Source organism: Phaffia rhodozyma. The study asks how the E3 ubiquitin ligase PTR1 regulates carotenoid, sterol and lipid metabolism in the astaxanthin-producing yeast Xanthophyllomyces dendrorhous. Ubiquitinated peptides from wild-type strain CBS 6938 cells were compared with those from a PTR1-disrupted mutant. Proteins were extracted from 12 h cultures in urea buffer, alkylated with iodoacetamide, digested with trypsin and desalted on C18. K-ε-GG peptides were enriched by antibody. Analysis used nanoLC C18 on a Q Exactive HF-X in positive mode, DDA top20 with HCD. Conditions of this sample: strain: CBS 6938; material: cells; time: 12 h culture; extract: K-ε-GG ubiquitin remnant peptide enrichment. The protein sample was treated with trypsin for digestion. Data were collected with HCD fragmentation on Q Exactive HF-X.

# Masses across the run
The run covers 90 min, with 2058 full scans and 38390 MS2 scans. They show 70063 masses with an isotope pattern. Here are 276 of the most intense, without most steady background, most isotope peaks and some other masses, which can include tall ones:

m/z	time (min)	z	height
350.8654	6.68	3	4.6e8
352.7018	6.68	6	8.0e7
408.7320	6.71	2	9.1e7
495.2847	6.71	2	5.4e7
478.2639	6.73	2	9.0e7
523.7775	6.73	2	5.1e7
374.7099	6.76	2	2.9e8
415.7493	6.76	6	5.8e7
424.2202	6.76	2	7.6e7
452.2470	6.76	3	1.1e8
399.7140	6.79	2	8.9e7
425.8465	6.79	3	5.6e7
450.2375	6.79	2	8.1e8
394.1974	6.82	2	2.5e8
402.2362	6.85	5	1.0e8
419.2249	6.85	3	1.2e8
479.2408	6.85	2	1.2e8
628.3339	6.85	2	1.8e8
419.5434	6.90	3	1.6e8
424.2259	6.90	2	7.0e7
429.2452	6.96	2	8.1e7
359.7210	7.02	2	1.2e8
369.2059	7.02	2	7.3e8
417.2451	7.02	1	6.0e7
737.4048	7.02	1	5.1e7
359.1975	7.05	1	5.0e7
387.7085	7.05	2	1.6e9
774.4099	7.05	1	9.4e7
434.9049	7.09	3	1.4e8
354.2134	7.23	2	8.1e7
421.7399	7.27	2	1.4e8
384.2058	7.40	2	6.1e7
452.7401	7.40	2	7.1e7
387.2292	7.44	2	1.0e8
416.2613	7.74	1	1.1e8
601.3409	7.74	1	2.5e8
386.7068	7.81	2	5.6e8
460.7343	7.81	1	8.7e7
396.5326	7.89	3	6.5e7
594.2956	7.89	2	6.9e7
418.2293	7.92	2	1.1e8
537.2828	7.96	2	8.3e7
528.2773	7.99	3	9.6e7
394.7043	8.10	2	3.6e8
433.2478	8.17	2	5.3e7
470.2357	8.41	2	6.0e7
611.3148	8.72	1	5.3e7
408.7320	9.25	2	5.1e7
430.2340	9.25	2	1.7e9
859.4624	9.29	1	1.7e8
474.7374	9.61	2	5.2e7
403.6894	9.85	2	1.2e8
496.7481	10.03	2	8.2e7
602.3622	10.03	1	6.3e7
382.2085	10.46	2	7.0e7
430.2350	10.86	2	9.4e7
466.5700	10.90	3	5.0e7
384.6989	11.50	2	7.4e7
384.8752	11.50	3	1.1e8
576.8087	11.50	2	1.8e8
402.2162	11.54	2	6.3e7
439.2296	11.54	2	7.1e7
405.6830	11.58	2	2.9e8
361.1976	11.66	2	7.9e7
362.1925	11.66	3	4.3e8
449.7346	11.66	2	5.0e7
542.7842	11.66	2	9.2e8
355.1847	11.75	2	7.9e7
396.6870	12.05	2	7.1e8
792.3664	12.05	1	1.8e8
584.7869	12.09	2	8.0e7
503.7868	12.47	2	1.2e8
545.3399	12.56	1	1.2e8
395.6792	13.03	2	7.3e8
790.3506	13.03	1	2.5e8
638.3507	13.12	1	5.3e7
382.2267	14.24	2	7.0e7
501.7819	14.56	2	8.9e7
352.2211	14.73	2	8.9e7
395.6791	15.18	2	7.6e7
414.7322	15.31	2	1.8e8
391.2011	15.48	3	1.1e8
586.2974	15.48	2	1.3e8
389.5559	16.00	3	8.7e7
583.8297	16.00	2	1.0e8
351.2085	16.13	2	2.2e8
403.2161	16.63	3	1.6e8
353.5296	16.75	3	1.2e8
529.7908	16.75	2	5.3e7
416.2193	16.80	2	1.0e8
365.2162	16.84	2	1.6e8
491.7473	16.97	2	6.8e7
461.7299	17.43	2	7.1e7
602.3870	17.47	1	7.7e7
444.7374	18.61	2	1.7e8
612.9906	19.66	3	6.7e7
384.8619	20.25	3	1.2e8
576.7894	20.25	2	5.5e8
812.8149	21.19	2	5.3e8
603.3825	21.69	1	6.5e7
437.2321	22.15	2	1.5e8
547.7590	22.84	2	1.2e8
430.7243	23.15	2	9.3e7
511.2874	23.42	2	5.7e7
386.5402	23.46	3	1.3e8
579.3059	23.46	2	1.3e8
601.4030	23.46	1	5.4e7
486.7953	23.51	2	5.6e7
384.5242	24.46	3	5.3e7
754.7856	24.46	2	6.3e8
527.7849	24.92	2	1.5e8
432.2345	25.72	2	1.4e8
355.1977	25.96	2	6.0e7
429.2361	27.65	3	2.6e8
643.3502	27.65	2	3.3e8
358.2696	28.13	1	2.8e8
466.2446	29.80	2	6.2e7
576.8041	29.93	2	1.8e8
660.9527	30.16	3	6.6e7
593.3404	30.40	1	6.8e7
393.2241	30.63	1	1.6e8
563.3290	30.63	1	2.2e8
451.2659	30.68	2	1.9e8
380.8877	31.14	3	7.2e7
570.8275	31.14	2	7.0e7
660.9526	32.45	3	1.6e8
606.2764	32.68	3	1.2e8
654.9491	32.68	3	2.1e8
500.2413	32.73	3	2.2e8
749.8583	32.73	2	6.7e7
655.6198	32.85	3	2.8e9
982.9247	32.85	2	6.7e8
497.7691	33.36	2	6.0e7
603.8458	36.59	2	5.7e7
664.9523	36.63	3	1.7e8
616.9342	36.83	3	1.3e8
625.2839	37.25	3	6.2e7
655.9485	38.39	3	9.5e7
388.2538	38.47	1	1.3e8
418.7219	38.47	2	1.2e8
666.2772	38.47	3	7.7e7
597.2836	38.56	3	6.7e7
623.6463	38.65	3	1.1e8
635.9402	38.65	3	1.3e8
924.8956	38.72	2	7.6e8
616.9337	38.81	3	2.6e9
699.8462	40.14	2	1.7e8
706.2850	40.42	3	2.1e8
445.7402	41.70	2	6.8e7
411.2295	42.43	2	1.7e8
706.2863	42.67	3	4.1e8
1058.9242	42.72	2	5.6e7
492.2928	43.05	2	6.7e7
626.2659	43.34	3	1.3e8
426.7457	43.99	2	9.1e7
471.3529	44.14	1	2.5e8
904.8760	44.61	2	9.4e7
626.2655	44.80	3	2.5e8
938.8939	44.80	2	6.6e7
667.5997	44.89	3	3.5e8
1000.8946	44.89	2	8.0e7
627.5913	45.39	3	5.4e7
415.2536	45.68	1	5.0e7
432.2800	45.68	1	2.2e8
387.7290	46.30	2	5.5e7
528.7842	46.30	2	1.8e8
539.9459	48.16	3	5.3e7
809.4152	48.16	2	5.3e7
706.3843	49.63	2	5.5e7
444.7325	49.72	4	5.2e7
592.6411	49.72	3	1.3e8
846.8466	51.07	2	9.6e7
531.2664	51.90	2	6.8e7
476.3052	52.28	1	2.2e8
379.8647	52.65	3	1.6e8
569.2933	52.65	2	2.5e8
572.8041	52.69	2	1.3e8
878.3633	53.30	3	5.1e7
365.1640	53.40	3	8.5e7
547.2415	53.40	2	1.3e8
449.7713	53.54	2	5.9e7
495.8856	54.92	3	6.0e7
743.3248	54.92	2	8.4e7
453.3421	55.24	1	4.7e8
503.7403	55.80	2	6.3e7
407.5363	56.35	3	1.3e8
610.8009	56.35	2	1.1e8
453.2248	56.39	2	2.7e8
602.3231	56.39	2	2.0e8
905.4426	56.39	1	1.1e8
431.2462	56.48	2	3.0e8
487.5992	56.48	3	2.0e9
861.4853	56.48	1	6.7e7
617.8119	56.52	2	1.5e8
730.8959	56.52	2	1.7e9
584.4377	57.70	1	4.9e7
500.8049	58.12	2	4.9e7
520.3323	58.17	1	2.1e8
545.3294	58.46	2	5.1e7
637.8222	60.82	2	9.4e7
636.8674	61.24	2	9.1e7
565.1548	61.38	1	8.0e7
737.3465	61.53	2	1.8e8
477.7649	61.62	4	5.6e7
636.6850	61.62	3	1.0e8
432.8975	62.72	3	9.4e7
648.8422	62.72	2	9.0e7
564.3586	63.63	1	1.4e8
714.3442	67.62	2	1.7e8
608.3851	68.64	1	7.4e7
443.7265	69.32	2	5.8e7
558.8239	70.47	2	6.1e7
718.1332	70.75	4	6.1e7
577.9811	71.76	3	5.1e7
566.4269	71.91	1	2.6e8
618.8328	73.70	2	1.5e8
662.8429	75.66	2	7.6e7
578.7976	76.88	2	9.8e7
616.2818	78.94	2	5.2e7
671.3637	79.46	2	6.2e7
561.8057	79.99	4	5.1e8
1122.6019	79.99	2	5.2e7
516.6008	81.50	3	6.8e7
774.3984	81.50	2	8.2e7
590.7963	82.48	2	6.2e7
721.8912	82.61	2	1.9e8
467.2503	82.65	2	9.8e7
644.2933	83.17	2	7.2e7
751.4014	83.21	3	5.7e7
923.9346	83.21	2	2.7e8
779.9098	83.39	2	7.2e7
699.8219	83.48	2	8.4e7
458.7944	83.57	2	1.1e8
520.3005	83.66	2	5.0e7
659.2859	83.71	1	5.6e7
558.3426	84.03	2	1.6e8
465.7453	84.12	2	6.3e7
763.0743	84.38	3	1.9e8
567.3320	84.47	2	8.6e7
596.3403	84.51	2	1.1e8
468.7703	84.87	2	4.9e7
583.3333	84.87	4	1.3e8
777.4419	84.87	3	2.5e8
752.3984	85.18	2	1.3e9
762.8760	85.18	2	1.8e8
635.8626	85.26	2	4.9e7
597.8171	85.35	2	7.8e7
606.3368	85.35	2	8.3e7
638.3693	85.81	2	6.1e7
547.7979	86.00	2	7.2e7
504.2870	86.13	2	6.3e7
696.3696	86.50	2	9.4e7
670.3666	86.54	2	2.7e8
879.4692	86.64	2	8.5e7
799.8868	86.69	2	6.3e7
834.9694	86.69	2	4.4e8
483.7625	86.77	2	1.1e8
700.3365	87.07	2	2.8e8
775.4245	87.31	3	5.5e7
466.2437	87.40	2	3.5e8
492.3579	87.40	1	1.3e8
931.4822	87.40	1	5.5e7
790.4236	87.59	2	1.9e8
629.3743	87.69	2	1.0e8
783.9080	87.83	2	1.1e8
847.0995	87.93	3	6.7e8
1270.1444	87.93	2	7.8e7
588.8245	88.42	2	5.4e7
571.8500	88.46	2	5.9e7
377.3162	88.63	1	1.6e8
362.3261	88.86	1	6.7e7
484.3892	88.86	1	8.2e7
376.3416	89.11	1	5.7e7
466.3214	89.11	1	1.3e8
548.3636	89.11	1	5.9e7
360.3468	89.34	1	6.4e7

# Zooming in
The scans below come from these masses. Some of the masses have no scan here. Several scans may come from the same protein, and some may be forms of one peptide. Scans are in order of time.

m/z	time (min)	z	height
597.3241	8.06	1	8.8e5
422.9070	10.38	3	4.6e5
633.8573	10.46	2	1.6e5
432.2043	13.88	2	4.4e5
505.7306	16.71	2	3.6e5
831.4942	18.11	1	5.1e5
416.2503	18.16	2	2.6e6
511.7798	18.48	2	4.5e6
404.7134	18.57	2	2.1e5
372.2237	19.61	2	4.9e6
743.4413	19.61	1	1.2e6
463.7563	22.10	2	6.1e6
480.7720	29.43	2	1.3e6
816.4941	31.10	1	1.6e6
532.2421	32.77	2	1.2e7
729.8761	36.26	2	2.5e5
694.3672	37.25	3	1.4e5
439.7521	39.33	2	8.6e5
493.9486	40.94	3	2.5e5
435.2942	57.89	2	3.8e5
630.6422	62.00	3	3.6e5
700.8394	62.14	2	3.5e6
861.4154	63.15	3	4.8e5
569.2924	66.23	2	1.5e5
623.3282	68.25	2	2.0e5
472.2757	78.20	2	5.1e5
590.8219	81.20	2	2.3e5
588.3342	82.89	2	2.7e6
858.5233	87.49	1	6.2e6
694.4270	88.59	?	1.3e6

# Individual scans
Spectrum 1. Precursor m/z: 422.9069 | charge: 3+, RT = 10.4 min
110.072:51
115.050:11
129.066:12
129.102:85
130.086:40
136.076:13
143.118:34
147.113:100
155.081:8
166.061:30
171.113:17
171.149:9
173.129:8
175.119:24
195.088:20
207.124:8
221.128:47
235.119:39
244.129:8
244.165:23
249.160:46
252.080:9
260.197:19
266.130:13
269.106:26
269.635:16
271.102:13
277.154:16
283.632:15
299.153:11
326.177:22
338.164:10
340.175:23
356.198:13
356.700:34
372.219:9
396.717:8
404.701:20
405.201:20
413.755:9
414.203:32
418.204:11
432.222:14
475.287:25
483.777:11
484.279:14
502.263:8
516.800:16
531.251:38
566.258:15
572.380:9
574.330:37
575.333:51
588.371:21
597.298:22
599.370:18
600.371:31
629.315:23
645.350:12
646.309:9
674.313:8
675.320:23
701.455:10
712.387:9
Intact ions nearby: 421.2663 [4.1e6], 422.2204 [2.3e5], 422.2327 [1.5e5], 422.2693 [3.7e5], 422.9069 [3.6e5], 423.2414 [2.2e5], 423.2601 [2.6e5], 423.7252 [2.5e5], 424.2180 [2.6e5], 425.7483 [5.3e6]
Peak labels: Imm-H (110.072) | y1-H2O (129.102) | y1-NH3 (130.086) | y1 (147.113) | a2 (207.124) | b2 (235.119) | b5(2+) (283.632) | b6(2+) (340.175) | b7(2+) (396.717) | y5 (475.287) | b10-H2O(2+) (502.263) | y10(2+) (516.800) | b5 (566.258) | y6 (588.371) | y7 (701.455)
Best match: PHHGHLLAGTVK
Confidence: 0.85
Alternatives: anything else, probability 0.15
From: Isoleucine--tRNA ligase, cytoplasmic (A0A0F7SKY3, Phaffia rhodozyma)

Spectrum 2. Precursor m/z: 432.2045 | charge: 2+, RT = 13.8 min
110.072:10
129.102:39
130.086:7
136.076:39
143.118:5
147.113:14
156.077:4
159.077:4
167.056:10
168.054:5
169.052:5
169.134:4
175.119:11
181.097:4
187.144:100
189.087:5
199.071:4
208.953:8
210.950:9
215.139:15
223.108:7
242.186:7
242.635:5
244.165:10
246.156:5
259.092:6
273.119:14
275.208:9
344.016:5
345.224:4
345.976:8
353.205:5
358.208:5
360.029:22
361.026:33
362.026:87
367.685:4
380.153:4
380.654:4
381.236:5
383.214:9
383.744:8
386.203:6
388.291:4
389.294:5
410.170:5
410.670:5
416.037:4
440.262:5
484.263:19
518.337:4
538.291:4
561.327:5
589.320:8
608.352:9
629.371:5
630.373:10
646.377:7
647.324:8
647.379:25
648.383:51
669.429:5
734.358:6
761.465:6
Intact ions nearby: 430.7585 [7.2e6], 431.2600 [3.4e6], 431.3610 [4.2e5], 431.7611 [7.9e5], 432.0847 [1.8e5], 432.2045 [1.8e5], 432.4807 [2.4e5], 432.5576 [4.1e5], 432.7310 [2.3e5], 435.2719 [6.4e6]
Peak labels: Imm-H (110.072) | Imm-Y (136.076) | y1 (175.119) | a2 (189.087) | b2-H2O (199.071) | y4(2+) (242.635) | y2 (246.156) | y6(2+) (367.685) | y3 (383.214) | y4 (484.263) | y5 (647.324) | y6 (734.358)
Best match: [Acetyl]-SSYTHAR
Confidence: 0.99
Alternatives: none found
From: Alcohol acetyltransferase (A0A0F7SLS1, Phaffia rhodozyma)

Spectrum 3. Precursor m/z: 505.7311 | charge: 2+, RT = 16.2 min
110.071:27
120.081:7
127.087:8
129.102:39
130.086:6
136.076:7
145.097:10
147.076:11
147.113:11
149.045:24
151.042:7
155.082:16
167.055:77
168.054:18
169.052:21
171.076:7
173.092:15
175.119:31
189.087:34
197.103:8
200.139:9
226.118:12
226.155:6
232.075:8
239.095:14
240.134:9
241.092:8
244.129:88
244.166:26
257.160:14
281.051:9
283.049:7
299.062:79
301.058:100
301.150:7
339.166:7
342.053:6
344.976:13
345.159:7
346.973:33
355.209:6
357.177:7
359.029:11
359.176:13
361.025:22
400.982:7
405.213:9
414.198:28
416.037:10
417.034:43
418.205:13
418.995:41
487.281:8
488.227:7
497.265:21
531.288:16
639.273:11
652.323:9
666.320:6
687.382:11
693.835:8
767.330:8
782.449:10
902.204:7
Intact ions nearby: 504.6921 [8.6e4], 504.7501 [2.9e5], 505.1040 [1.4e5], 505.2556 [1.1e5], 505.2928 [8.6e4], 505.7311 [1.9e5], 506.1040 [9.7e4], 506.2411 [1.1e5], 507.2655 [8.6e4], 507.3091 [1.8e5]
Peak labels: none
Best match: unassigned

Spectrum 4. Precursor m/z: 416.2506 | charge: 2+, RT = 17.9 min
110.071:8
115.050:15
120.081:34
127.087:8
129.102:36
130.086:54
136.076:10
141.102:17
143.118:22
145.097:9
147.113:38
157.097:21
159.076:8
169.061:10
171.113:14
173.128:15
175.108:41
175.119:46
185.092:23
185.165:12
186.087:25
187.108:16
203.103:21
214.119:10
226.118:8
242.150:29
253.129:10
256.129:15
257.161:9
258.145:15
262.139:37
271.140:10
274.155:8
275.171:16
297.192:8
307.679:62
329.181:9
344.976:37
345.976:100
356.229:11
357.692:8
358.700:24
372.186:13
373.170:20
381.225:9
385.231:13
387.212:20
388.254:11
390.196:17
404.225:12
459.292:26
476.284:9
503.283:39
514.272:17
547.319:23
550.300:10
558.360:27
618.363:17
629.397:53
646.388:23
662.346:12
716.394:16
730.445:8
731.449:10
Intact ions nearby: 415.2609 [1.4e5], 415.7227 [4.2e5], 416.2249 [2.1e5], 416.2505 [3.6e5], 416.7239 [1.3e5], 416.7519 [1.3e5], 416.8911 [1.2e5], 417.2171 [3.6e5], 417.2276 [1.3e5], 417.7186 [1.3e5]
Peak labels: y1-H2O (129.102) | y1-NH3 (130.086) | y1 (147.113) | a2 (175.108) | b2-H2O (185.092) | b2 (203.103) | AVA internal (242.150) | b3-H2O (256.129) | y2-H2O (257.161) | y2-NH3 (258.145) | y2 (275.171) | y3 (388.254) | y4 (459.292) | y5 (558.360) | y6 (629.397) | y7 (730.445)
Best match: TTAVALQK
Confidence: 0.99
Alternatives: none found
From: Alcohol acetyltransferase (A0A0F7SLS1, Phaffia rhodozyma)

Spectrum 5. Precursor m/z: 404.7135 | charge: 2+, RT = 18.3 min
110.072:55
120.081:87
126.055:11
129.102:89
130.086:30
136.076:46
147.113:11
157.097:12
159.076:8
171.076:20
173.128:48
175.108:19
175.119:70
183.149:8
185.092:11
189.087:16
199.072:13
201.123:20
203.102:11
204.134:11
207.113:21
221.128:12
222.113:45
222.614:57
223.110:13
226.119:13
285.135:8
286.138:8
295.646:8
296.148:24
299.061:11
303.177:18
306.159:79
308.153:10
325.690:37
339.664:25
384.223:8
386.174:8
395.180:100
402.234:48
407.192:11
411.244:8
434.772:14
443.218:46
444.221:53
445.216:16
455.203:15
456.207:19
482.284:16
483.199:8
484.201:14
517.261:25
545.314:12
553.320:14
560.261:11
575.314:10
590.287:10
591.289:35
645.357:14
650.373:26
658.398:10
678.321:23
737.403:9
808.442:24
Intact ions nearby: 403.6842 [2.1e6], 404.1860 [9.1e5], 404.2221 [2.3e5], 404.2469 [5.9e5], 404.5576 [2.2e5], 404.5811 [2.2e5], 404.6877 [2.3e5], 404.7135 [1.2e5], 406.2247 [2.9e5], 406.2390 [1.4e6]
Peak labels: y1-H2O (129.102) | y1-NH3 (130.086) | Imm-Y (136.076) | y1 (147.113) | y2 (204.134) | y4-H2O (384.223) | y4 (402.234) | b3 (407.192) | y5 (517.261) | y6 (645.357)
Best match: YKDPTGK
Confidence: 0.80
Alternatives: anything else, probability 0.20
From: Isoleucine--tRNA ligase, cytoplasmic (A0A0F7SKY3, Phaffia rhodozyma), if the peptide is right

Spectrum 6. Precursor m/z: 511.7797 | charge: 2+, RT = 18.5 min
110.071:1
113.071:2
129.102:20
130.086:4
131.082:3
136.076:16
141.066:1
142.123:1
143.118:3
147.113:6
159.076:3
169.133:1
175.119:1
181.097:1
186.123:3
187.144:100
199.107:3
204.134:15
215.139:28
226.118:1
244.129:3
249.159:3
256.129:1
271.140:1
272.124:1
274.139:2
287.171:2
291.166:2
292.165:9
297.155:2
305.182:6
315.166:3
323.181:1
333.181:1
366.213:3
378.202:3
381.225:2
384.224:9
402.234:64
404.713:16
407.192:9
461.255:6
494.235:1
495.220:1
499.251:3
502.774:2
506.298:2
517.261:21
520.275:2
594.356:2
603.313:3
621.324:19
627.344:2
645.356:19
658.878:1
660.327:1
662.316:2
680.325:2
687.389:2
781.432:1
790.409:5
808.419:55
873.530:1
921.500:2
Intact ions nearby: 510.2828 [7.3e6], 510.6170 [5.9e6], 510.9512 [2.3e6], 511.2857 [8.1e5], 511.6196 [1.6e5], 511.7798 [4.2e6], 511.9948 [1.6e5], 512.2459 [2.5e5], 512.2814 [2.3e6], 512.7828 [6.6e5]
Peak labels: y1-H2O (129.102) | y1-NH3 (130.086) | TG-CO internal (131.082) | Imm-Y (136.076) | TG-H2O internal (141.066) | y1 (147.113) | TG internal (159.076) | PT-H2O internal (181.097) | y2-H2O (186.123) | a2 (187.144) | PT internal (199.107) | y2 (204.134) | b2 (215.139) | KD internal (244.129) | PTG internal (256.129) | y3-H2O (287.171) | YK internal (292.165) | y3 (305.182) | y6(2+) (323.181) | b3 (378.202) | y4-H2O (384.224) | y4 (402.234) | y7(2+) (404.713) | YKD internal (407.192) | y8(2+) (461.255) | y5-H2O (499.251) | precursor-H2O(2+) (502.774) | b4 (506.298) | y5 (517.261) | LYKD internal (520.275) | b5-H2O (603.313) | b5 (621.324) | y6-H2O (627.344) | y6 (645.356) | y7-H2O (790.409) | y7 (808.419) | y8 (921.500)
Best match: TLYKDPTGK
Confidence: 0.99
Alternatives: none found
From: Isoleucine--tRNA ligase, cytoplasmic (A0A0F7SKY3, Phaffia rhodozyma)

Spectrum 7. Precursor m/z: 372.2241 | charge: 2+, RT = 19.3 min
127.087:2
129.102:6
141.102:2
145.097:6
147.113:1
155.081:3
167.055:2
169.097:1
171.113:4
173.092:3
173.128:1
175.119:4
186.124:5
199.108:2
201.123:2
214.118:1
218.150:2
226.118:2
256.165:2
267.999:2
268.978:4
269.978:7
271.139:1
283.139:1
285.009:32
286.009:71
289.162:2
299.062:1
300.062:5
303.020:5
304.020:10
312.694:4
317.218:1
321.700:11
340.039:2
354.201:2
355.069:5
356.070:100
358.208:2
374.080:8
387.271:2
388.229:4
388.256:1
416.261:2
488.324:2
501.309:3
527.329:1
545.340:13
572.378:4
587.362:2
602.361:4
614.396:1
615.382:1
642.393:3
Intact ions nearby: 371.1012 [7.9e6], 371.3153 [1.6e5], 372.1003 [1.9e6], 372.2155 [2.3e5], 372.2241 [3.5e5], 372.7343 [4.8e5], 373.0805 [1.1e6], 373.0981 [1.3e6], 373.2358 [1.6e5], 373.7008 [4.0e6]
Peak labels: a2 (171.113) | y1 (175.119) | b2 (199.108) | y6-H2O(2+) (312.694) | y6(2+) (321.700) | y3 (387.271) | y5-H2O (527.329) | y5 (545.340) | y6 (642.393)
Best match: TPGTVLR
Confidence: 0.90
Alternatives: none found
From: Isoleucine--tRNA ligase, cytoplasmic (A0A0F7SKY3, Phaffia rhodozyma)

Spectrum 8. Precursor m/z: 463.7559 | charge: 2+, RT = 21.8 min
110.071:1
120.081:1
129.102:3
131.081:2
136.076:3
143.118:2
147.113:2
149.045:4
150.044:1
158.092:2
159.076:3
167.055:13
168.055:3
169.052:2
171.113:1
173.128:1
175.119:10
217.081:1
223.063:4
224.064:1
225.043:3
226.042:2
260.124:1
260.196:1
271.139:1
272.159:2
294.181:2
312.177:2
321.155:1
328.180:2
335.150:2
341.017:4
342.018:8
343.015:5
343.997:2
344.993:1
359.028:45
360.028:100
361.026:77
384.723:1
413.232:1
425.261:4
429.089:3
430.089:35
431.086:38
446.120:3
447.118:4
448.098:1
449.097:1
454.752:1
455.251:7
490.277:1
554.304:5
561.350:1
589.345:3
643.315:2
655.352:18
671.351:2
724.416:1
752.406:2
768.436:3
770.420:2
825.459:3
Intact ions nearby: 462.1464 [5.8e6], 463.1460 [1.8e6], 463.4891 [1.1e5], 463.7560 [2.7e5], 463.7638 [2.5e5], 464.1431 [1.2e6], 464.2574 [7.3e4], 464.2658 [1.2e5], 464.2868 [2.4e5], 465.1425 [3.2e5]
Peak labels: Imm-H (110.071) | a2 (131.081) | y1-NH3 (158.092) | b2 (159.076) | y1 (175.119) | b3 (272.159) | y2 (312.177) | y5(2+) (328.180) | y6(2+) (384.723) | y7(2+) (413.232) | y3 (425.261) | precursor-H2O(2+) (454.752) | y4 (554.304) | y5 (655.352) | y6 (768.436) | y7 (825.459)
Best match: TGITEIHR
Confidence: 0.90
Alternatives: none found
From: Isoleucine--tRNA ligase, cytoplasmic (A0A0F7SKY3, Phaffia rhodozyma)

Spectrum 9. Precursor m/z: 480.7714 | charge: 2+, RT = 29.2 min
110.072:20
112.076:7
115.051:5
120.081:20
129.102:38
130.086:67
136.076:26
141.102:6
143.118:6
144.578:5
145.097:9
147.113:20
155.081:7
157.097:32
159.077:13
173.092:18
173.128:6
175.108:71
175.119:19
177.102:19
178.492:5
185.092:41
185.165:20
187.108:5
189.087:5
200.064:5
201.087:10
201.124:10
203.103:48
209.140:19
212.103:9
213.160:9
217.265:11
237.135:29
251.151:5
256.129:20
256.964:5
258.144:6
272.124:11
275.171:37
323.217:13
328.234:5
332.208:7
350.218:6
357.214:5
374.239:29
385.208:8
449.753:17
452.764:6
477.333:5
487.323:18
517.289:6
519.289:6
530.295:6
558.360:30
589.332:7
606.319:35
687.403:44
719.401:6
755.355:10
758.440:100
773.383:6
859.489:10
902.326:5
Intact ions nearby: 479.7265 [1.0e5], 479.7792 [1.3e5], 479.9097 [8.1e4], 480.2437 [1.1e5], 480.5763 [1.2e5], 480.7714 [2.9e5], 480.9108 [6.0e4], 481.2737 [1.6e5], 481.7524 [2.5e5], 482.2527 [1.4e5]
Peak labels: y1-H2O (129.102) | y1-NH3 (130.086) | TA-CO internal (145.097) | y1 (147.113) | TA-H2O internal (155.081) | VG internal (157.097) | TA internal (173.092) | a2 (175.108) | b2-H2O (185.092) | IV-CO internal (185.165) | AE internal (201.087) | y2-NH3 (201.124) | b2 (203.103) | IV internal (213.160) | b3-H2O (256.129) | y3-NH3 (258.144) | AEA internal (272.124) | y3 (275.171) | y4-NH3 (357.214) | y4 (374.239) | AEAI internal (385.208) | y5 (487.323) | y6 (558.360) | y7 (687.403) | y8 (758.440) | y9 (859.489)
Best match: TTAEAIVGAK
Confidence: 0.99
Alternatives: none found
From: Alcohol acetyltransferase (A0A0F7SLS1, Phaffia rhodozyma)

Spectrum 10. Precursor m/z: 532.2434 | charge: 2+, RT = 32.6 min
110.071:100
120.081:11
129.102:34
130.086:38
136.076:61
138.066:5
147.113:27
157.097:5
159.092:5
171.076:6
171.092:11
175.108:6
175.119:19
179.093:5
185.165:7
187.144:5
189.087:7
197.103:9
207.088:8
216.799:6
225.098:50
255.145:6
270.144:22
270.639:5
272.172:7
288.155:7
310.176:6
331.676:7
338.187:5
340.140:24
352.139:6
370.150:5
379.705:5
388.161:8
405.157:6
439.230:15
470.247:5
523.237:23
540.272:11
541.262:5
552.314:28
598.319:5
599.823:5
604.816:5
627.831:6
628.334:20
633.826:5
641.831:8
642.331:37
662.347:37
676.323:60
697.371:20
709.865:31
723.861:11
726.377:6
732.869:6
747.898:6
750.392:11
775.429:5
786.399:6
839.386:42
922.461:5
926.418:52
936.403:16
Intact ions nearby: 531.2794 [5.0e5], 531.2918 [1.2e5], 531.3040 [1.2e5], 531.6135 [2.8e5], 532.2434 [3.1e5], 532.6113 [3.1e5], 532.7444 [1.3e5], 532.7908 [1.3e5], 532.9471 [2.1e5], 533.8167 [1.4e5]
Peak labels: Imm-H (110.071) | Imm-F (120.081) | Imm-Y (136.076) | y1 (175.119) | a2 (197.103) | b2-H2O (207.088) | b2 (225.098) | y2-NH3 (255.145) | y2 (272.172) | b3-H2O (370.150) | b3 (388.161) | PFC[Carbamidomethyl] internal (405.157) | precursor-H2O(2+) (523.237) | y5 (676.323) | y6 (839.386) | y7 (926.418)
Best match: HSYPFC[Carbamidomethyl]PR
Confidence: 0.99
Alternatives: none found
From: Isoleucine--tRNA ligase, cytoplasmic (A0A0F7SKY3, Phaffia rhodozyma)

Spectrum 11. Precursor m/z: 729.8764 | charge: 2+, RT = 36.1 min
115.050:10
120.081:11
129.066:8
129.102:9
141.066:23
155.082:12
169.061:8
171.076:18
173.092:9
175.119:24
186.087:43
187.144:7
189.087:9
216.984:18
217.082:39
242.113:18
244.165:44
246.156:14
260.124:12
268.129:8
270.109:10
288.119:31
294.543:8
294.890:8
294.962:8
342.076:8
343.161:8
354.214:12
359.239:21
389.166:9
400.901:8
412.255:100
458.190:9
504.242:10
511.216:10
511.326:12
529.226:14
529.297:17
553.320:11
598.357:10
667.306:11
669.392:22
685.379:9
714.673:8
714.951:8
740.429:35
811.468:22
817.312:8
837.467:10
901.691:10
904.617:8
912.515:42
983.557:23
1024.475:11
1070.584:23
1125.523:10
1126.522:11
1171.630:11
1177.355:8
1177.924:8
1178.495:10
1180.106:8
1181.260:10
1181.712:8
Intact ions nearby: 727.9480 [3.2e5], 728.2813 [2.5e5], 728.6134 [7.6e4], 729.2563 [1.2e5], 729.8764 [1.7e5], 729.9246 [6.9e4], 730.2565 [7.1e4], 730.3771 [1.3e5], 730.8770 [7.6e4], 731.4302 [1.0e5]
Peak labels: y1-H2O (129.102) | AT-H2O internal (155.082) | AT internal (173.092) | a2 (189.087) | b2 (217.082) | y2 (244.165) | a3 (260.124) | b3-H2O (270.109) | b3 (288.119) | b4 (389.166) | y4 (412.255) | b5-H2O (458.190) | y5 (511.326) | b6-H2O (529.226) | y6 (598.357) | y7 (669.392) | y8 (740.429) | y9 (811.468) | y10 (912.515) | y11 (983.557) | y12 (1070.584) | y13 (1171.630)
Best match: TDATSATAAASVPAPK
Confidence: 0.99
Alternatives: none found
From: Alcohol acetyltransferase (A0A0F7SLS1, Phaffia rhodozyma)

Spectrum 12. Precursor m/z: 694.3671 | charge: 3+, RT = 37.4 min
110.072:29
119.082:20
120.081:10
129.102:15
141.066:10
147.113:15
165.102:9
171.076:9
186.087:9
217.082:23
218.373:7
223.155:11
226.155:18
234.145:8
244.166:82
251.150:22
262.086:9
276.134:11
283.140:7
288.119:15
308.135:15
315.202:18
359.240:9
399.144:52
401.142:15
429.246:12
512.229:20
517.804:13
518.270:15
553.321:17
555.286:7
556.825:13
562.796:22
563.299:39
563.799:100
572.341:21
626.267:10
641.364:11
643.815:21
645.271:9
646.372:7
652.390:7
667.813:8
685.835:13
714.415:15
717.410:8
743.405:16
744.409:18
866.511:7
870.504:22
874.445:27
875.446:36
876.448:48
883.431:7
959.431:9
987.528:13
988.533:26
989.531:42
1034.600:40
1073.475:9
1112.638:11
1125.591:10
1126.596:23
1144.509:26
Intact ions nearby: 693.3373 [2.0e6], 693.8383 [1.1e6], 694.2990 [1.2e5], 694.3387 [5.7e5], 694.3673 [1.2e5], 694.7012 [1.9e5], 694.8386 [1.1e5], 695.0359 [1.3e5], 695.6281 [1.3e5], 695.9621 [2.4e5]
Relative to scan 11, this peptide measures about 622.34 Da heavier. Recurring here: that scan's b2 and b3. Shifted by that mass: scan 11's y2 to 866.511 (y9 here), y4 to 1034.600 (y11 here).
Peak labels: y1-H2O (129.102) | y1 (147.113) | b2 (217.082) | b3 (288.119) | y11(2+) (517.804) | y7 (641.364) | y14(2+) (646.372) | y16(2+) (717.410) | y9 (866.511) | y11 (1034.600)
Best match: TDATSATAAASVPAPKPAPATGK
Confidence: 0.90
Alternatives: none found
From: Alcohol acetyltransferase (A0A0F7SLS1, Phaffia rhodozyma)

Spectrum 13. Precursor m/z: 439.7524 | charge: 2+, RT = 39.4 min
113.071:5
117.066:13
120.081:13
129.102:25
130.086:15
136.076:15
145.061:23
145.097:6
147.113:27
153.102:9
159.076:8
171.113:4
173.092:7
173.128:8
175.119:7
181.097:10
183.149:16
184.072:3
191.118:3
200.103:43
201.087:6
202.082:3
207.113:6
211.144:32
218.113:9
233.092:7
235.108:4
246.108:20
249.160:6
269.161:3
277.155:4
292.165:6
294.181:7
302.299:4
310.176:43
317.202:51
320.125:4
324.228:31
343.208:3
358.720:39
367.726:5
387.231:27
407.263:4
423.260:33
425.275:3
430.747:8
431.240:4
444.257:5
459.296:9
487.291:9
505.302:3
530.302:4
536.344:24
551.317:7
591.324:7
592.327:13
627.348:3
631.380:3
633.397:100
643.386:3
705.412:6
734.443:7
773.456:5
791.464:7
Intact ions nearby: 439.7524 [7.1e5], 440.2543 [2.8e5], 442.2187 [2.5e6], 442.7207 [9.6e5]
Peak labels: a2 (117.066) | y1-H2O (129.102) | y1-NH3 (130.086) | Imm-Y (136.076) | b2 (145.061) | y1 (147.113) | GT internal (159.076) | PL-CO internal (183.149) | PL internal (211.144) | a3 (218.113) | b3 (246.108) | LY-CO internal (249.160) | LY internal (277.155) | y2-H2O (292.165) | y2 (310.176) | y5(2+) (317.202) | PLL internal (324.228) | y6-H2O(2+) (358.720) | y6(2+) (367.726) | y7-H2O(2+) (387.231) | y3 (423.260) | TPLL internal (425.275) | precursor-H2O(2+) (430.747) | precursor-NH3(2+) (431.240) | PLLY internal (487.291) | y4 (536.344) | b6-H2O (551.317) | y5 (633.397) | y6 (734.443) | y7-H2O (773.456) | y7 (791.464)
Best match: SGTPLLYK
Confidence: 0.99
Alternatives: none found
From: Isoleucine--tRNA ligase, cytoplasmic (A0A0F7SKY3, Phaffia rhodozyma)

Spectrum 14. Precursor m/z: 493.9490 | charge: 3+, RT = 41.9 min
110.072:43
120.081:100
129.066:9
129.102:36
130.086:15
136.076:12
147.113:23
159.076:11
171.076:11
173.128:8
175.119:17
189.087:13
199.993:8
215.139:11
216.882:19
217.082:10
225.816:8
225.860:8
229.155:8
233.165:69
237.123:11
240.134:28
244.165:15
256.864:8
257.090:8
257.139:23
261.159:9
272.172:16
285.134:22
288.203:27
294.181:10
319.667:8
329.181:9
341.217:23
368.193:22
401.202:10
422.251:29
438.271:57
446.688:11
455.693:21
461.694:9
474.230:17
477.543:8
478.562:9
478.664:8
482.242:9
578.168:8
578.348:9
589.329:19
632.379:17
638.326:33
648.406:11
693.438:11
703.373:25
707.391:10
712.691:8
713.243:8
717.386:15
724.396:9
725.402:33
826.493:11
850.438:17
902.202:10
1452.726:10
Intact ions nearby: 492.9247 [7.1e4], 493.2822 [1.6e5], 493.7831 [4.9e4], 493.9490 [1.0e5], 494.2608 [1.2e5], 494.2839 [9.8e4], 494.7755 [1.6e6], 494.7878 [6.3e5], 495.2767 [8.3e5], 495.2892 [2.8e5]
Peak labels: y1-H2O (129.102) | y1-NH3 (130.086) | y1 (147.113) | a2 (189.087) | b2 (217.082) | y2 (244.165) | b6(2+) (319.667) | y3 (341.217) | b7(2+) (368.193) | PRPA internal (422.251) | y4 (438.271) | y12(2+) (632.379) | b6 (638.326) | y6 (648.406)
Best match: TDPRPAPPPLPPPK
Confidence: 0.99
Alternatives: none found
From: Uncharacterized protein (A0A0F7SXA0, Phaffia rhodozyma)

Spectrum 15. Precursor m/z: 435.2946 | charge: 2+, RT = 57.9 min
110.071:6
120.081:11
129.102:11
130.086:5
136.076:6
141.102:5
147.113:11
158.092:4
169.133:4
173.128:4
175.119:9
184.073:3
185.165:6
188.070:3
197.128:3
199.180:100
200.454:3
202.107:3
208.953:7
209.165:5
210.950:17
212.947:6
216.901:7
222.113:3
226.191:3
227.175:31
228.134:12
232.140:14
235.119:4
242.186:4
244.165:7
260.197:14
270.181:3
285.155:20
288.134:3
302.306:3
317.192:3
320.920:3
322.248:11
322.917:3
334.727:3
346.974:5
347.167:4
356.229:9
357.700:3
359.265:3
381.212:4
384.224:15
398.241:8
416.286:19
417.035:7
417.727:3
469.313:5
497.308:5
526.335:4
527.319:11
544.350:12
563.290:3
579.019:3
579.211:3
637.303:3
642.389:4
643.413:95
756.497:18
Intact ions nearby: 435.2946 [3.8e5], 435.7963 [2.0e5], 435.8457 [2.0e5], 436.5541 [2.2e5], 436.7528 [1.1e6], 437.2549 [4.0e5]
Peak labels: y1-H2O (129.102) | y1-NH3 (130.086) | y1 (147.113) | a2 (199.180) | b2-H2O (209.165) | b2 (227.175) | VQ internal (228.134) | y2-H2O (242.186) | y2 (260.197) | GVL internal (270.181) | VQG internal (285.155) | y3 (359.265) | VQGV internal (384.224) | IVQG internal (398.241) | y4 (416.286) | y5-NH3 (527.319) | y5 (544.350) | y6 (643.413) | y7 (756.497)
Best match: LIVQGVLK
Confidence: 0.99
Alternatives: none found
From: Isoleucine--tRNA ligase, cytoplasmic (A0A0F7SKY3, Phaffia rhodozyma)

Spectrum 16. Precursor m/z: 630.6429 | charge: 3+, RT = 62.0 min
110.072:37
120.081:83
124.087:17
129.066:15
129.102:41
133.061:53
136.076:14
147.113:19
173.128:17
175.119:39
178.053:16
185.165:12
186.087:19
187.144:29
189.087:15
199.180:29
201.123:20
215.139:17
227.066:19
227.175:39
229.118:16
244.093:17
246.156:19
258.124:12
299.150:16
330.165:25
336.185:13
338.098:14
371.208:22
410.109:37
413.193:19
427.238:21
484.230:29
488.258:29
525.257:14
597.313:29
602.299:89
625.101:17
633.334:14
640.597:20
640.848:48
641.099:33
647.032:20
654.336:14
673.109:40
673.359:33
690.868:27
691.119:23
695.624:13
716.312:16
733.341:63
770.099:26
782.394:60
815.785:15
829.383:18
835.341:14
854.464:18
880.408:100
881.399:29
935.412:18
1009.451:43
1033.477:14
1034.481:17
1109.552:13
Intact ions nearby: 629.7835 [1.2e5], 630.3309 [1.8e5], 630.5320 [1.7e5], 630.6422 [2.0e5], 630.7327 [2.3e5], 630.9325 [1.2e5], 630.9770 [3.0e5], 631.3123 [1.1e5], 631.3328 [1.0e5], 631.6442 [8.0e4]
Peak labels: Imm-H (110.072) | Imm-F (120.081) | y1 (175.119) | y2 (246.156) | b2-H2O (258.124) | b3 (413.193) | b4 (484.230) | y4 (488.258) | b5 (597.313) | y5 (602.299) | b6 (654.336) | y6-NH3 (716.312) | y6 (733.341) | b7 (782.394) | y7 (880.408) | y8 (1009.451)
Best match: FQHAIGQVEFMNNQAR
Confidence: 0.99
Alternatives: none found
From: Alcohol acetyltransferase (A0A0F7SLS1, Phaffia rhodozyma)

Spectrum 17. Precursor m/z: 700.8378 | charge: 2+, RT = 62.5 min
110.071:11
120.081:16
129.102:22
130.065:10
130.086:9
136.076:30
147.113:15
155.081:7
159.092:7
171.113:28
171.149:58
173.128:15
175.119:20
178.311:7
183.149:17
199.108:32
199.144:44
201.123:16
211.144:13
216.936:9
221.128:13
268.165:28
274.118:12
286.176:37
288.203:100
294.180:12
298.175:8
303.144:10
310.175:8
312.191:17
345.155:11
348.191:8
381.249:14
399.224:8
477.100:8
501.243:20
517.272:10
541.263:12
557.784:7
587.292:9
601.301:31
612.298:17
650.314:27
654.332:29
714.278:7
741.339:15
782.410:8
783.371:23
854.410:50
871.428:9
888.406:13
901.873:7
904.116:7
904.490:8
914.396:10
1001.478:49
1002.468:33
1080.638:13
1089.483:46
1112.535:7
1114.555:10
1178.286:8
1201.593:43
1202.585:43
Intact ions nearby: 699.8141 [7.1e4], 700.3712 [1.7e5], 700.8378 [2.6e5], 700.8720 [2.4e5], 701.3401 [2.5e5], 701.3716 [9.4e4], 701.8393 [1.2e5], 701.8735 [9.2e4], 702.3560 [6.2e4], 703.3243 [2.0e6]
Peak labels: Imm-F (120.081) | y1-H2O (129.102) | y1-NH3 (130.086) | Imm-Y (136.076) | y1 (147.113) | a2 (171.113) | b2 (199.108) | b3-H2O (294.180) | PLS internal (298.175) | y2 (310.175) | b3 (312.191) | b4 (399.224) | y5 (541.263) | y6 (612.298) | y12(2+) (650.314) | y7 (741.339) | y8 (888.406) | y10 (1089.483)
Best match: TPLSNFEAGSSYK
Confidence: 0.99
Alternatives: none found
From: Isoleucine--tRNA ligase, cytoplasmic (A0A0F7SKY3, Phaffia rhodozyma)

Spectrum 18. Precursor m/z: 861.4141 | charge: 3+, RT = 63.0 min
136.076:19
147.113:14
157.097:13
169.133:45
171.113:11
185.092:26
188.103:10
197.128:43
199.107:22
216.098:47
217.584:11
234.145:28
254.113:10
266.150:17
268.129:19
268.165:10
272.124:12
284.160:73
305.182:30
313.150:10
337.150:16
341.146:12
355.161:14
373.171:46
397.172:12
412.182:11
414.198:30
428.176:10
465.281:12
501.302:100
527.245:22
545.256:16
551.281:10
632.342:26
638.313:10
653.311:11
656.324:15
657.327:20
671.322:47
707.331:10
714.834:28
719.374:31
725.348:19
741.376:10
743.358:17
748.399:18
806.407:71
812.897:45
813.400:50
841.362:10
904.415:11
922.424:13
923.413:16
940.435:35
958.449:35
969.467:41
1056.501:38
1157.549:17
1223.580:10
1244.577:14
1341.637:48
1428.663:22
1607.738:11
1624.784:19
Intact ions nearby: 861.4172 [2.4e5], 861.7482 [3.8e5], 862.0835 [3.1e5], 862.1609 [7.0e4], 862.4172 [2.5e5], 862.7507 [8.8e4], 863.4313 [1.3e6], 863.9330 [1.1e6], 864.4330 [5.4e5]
Peak labels: Imm-Y (136.076) | y1 (147.113) | PS-CO internal (157.097) | VP-CO internal (169.133) | VA internal (171.113) | PS internal (185.092) | a2 (188.103) | VP internal (197.128) | PT internal (199.107) | b2 (216.098) | y2 (234.145) | PSS-H2O internal (254.113) | SVP-H2O internal (266.150) | PVA internal (268.165) | PSS internal (272.124) | SVP internal (284.160) | y3 (305.182) | b3 (313.150) | TPSS internal (373.171) | b4-NH3 (397.172) | b4 (414.198) | y5 (501.302) | PSSSSV internal (545.256) | y6 (632.342) | y13(2+) (671.322) | y14(2+) (714.834) | y7 (719.374) | y8 (806.407) | y16(2+) (812.897) | y16(2+) M+1 (813.400) | b9-H2O (841.362) | b10-H2O (940.435) | b10 (958.449) | y9 (969.467) | y10 (1056.501) | y11 (1157.549) | b13-H2O (1223.580) | y12 (1244.577) | y13 (1341.637) | y14 (1428.663) | y16 (1624.784)
Best match: TNPTPSSSSVPVSPSTSYSSMPVASK
Confidence: 0.99
Alternatives: none found
From: Predicted methyltransferase (A0A0F7SQI9, Phaffia rhodozyma)

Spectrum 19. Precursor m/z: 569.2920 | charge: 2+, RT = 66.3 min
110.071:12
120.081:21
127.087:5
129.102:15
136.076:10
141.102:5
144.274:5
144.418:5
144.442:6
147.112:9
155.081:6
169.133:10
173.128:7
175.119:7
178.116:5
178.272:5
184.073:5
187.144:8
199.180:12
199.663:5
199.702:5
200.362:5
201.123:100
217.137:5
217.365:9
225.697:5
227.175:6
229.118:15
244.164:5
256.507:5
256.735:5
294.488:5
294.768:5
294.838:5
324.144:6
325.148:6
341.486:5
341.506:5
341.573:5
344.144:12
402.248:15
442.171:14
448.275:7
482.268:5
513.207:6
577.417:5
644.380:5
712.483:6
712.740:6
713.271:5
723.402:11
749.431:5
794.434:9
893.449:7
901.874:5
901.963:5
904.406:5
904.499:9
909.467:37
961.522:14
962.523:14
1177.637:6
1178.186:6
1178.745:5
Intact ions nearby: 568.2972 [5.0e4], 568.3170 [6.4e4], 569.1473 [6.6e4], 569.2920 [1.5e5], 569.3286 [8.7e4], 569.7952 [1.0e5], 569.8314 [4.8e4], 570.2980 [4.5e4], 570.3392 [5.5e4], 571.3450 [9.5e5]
Peak labels: Imm-F (120.081) | y1-H2O (129.102) | y1 (147.112) | a2 (201.123) | b2 (229.118) | b3 (344.144) | y4 (448.275) | y6 (723.402) | y7 (794.434) | y8 (909.467)
Best match: DIDAFQTSLK
Confidence: 0.99
Alternatives: none found
From: Isoleucine--tRNA ligase, cytoplasmic (A0A0F7SKY3, Phaffia rhodozyma)

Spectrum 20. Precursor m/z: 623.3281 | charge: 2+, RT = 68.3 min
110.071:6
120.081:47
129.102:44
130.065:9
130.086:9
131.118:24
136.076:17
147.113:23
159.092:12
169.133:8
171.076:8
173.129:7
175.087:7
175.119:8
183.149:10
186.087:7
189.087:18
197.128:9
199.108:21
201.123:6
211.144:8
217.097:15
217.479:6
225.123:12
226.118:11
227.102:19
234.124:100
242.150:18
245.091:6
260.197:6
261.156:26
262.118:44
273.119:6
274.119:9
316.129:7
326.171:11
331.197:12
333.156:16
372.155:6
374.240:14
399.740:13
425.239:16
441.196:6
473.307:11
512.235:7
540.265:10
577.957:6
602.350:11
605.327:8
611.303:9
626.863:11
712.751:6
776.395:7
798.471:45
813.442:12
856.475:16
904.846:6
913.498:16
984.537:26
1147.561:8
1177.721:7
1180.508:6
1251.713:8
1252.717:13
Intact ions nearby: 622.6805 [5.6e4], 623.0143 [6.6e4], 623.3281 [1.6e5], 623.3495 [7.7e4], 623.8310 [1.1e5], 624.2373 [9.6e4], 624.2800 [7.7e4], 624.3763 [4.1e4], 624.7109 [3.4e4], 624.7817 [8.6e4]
Peak labels: Imm-F (120.081) | y1-H2O (129.102) | y1-NH3 (130.086) | y1 (147.113) | PV-CO internal (169.133) | PV internal (197.128) | a2 (234.124) | b2-NH3 (245.091) | y2 (261.156) | b2 (262.118) | b3-NH3 (316.129) | PVE internal (326.171) | b3 (333.156) | y3 (374.240) | y7(2+) (399.740) | PVEV internal (425.239) | DPVE internal (441.196) | y4 (473.307) | y5 (602.350) | y7 (798.471) | y8 (913.498) | y9 (984.537)
Best match: NFADPVEVINK
Confidence: 0.99
Alternatives: none found
From: Isoleucine--tRNA ligase, cytoplasmic (A0A0F7SKY3, Phaffia rhodozyma)

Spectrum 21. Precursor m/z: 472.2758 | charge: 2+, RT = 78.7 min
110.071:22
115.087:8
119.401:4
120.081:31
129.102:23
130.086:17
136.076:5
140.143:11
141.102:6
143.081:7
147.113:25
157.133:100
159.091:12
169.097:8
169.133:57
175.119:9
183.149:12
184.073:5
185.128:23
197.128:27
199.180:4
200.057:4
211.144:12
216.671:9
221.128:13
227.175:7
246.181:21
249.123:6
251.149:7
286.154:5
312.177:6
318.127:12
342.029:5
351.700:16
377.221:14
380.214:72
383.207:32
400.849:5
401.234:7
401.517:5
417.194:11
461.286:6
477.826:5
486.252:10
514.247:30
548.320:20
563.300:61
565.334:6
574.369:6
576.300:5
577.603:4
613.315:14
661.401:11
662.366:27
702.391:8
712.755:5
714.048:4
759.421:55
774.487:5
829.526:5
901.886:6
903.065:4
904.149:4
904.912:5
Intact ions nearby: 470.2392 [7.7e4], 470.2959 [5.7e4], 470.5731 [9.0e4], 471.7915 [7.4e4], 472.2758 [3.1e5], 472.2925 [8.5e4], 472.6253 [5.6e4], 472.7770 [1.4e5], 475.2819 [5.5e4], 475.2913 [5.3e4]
Peak labels: y1-H2O (129.102) | y1-NH3 (130.086) | y1 (147.113) | a2 (157.133) | Imm-W (159.091) | PV-CO internal (169.133) | IP-CO internal (183.149) | b2 (185.128) | PV internal (197.128) | IP internal (211.144) | y2 (246.181) | VW internal (286.154) | WM internal (318.127) | y3 (377.221) | y6(2+) (380.214) | PVW internal (383.207) | VWM internal (417.194) | PVWM internal (514.247) | y4 (563.300) | PVWMV internal (613.315) | y5 (662.366) | y6 (759.421)
Best match: AIPVWMVK
Confidence: 0.99
Alternatives: none found
From: Isoleucine--tRNA ligase, cytoplasmic (A0A0F7SKY3, Phaffia rhodozyma)

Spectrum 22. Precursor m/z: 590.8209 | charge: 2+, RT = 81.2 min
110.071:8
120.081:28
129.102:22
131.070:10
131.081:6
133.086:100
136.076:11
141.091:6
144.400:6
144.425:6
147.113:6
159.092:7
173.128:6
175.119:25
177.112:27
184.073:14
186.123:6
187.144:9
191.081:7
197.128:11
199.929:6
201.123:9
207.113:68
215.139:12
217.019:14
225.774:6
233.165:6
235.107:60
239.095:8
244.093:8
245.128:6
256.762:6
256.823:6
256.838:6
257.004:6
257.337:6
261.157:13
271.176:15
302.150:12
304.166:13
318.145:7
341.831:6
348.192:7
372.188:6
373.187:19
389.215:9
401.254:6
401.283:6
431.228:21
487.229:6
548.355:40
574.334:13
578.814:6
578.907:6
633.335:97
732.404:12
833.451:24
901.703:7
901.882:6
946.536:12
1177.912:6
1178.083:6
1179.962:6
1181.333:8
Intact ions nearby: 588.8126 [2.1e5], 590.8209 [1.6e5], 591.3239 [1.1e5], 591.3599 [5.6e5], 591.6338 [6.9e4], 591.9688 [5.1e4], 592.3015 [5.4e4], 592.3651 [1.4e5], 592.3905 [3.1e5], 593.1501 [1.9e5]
Peak labels: Imm-F (120.081) | y1-H2O (129.102) | y1 (147.113) | a2 (207.113) | b2 (235.107) | y2 (261.157) | b3 (348.192) | y3-NH3 (372.188) | PFQ internal (373.187) | y3 (389.215) | b4-H2O (431.228) | PFQN internal (487.229) | y5 (633.335) | y6 (732.404) | y7 (833.451) | y8 (946.536)
Best match: SFITVPFQNK
Confidence: 0.99
Alternatives: none found
From: Dna repair protein rad5 (A0A0F7SSR1, Phaffia rhodozyma)

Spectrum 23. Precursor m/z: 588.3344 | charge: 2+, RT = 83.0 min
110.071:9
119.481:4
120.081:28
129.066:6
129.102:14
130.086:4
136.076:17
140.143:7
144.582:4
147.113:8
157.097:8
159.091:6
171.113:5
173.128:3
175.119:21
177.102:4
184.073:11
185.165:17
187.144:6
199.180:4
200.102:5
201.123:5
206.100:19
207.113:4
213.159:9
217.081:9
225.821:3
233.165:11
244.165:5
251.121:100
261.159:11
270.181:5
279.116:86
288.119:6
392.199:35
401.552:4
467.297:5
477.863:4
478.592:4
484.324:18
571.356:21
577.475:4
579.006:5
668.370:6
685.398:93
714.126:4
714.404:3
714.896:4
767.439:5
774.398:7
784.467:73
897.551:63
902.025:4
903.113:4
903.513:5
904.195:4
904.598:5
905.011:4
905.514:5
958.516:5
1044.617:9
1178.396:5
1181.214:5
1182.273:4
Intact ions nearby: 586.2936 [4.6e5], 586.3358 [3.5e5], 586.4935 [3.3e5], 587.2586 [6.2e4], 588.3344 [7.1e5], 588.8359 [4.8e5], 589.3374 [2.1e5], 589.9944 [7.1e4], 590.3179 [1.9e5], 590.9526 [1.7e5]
Peak labels: Imm-F (120.081) | y1 (175.119) | LV-CO internal (185.165) | LV internal (213.159) | FL-CO internal (233.165) | a2 (251.121) | FL internal (261.159) | b2 (279.116) | b3 (392.199) | y4-NH3 (467.297) | y4 (484.324) | y5 (571.356) | y6-NH3 (668.370) | y6 (685.398) | y7-NH3 (767.439) | y7 (784.467) | y8 (897.551) | y9 (1044.617)
Best match: MFLVNSPIVR
Confidence: 0.99
Alternatives: none found
From: Isoleucine--tRNA ligase, cytoplasmic (A0A0F7SKY3, Phaffia rhodozyma)

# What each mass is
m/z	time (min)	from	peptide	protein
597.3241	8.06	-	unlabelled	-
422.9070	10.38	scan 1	PHHGHLLAGTVK	Isoleucine--tRNA ligase, cytoplasmic (A0A0F7SKY3)
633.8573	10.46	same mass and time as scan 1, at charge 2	PHHGHLLAGTVK	Isoleucine--tRNA ligase, cytoplasmic (A0A0F7SKY3)
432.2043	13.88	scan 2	[Acetyl]-SSYTHAR	Alcohol acetyltransferase (A0A0F7SLS1)
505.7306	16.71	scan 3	unlabelled	-
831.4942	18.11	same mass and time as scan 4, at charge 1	TTAVALQK	Alcohol acetyltransferase (A0A0F7SLS1)
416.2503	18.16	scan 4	TTAVALQK	Alcohol acetyltransferase (A0A0F7SLS1)
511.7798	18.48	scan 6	TLYKDPTGK	Isoleucine--tRNA ligase, cytoplasmic (A0A0F7SKY3)
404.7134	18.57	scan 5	YKDPTGK (uncertain)	Isoleucine--tRNA ligase, cytoplasmic (A0A0F7SKY3), if the peptide is right
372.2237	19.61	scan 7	TPGTVLR	Isoleucine--tRNA ligase, cytoplasmic (A0A0F7SKY3)
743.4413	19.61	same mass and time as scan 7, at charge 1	TPGTVLR	Isoleucine--tRNA ligase, cytoplasmic (A0A0F7SKY3)
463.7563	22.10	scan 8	TGITEIHR	Isoleucine--tRNA ligase, cytoplasmic (A0A0F7SKY3)
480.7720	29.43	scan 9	TTAEAIVGAK	Alcohol acetyltransferase (A0A0F7SLS1)
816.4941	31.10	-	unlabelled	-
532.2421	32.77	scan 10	HSYPFC[Carbamidomethyl]PR	Isoleucine--tRNA ligase, cytoplasmic (A0A0F7SKY3)
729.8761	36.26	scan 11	TDATSATAAASVPAPK	Alcohol acetyltransferase (A0A0F7SLS1)
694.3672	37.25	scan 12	TDATSATAAASVPAPKPAPATGK	Alcohol acetyltransferase (A0A0F7SLS1)
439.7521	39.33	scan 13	SGTPLLYK	Isoleucine--tRNA ligase, cytoplasmic (A0A0F7SKY3)
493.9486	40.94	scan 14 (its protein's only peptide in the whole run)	TDPRPAPPPLPPPK	Uncharacterized protein (A0A0F7SXA0) (rests on one peptide)
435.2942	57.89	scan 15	LIVQGVLK	Isoleucine--tRNA ligase, cytoplasmic (A0A0F7SKY3)
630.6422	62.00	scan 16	FQHAIGQVEFMNNQAR	Alcohol acetyltransferase (A0A0F7SLS1)
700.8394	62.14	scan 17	TPLSNFEAGSSYK	Isoleucine--tRNA ligase, cytoplasmic (A0A0F7SKY3)
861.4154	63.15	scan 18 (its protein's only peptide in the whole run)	TNPTPSSSSVPVSPSTSYSSMPVASK	Predicted methyltransferase (A0A0F7SQI9) (rests on one peptide)
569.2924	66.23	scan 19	DIDAFQTSLK	Isoleucine--tRNA ligase, cytoplasmic (A0A0F7SKY3)
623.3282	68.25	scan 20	NFADPVEVINK	Isoleucine--tRNA ligase, cytoplasmic (A0A0F7SKY3)
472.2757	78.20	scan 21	AIPVWMVK	Isoleucine--tRNA ligase, cytoplasmic (A0A0F7SKY3)
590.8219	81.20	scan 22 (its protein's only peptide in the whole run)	SFITVPFQNK	Dna repair protein rad5 (A0A0F7SSR1) (rests on one peptide)
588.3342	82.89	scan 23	MFLVNSPIVR	Isoleucine--tRNA ligase, cytoplasmic (A0A0F7SKY3)
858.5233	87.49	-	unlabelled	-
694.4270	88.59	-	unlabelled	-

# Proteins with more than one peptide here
- Scans 1, 6, 7, 8, 10, 13, 15, 17, 19, 20, 21 and 23: 12 peptides of Isoleucine--tRNA ligase, cytoplasmic (A0A0F7SKY3, Phaffia rhodozyma). These scans cover residues 26-35, 56-67, 189-201, 267-275, 394-425, 501-508, 521-527, 618-628 and 636-645 of its 1115 residues. Scan 5 may belong here too.
- Scans 2, 4, 9, 11, 12 and 16: 6 peptides of Alcohol acetyltransferase (A0A0F7SLS1, Phaffia rhodozyma). These scans cover residues 2-8, 128-137, 277-292, 321-328 and 496-518 of its 604 residues.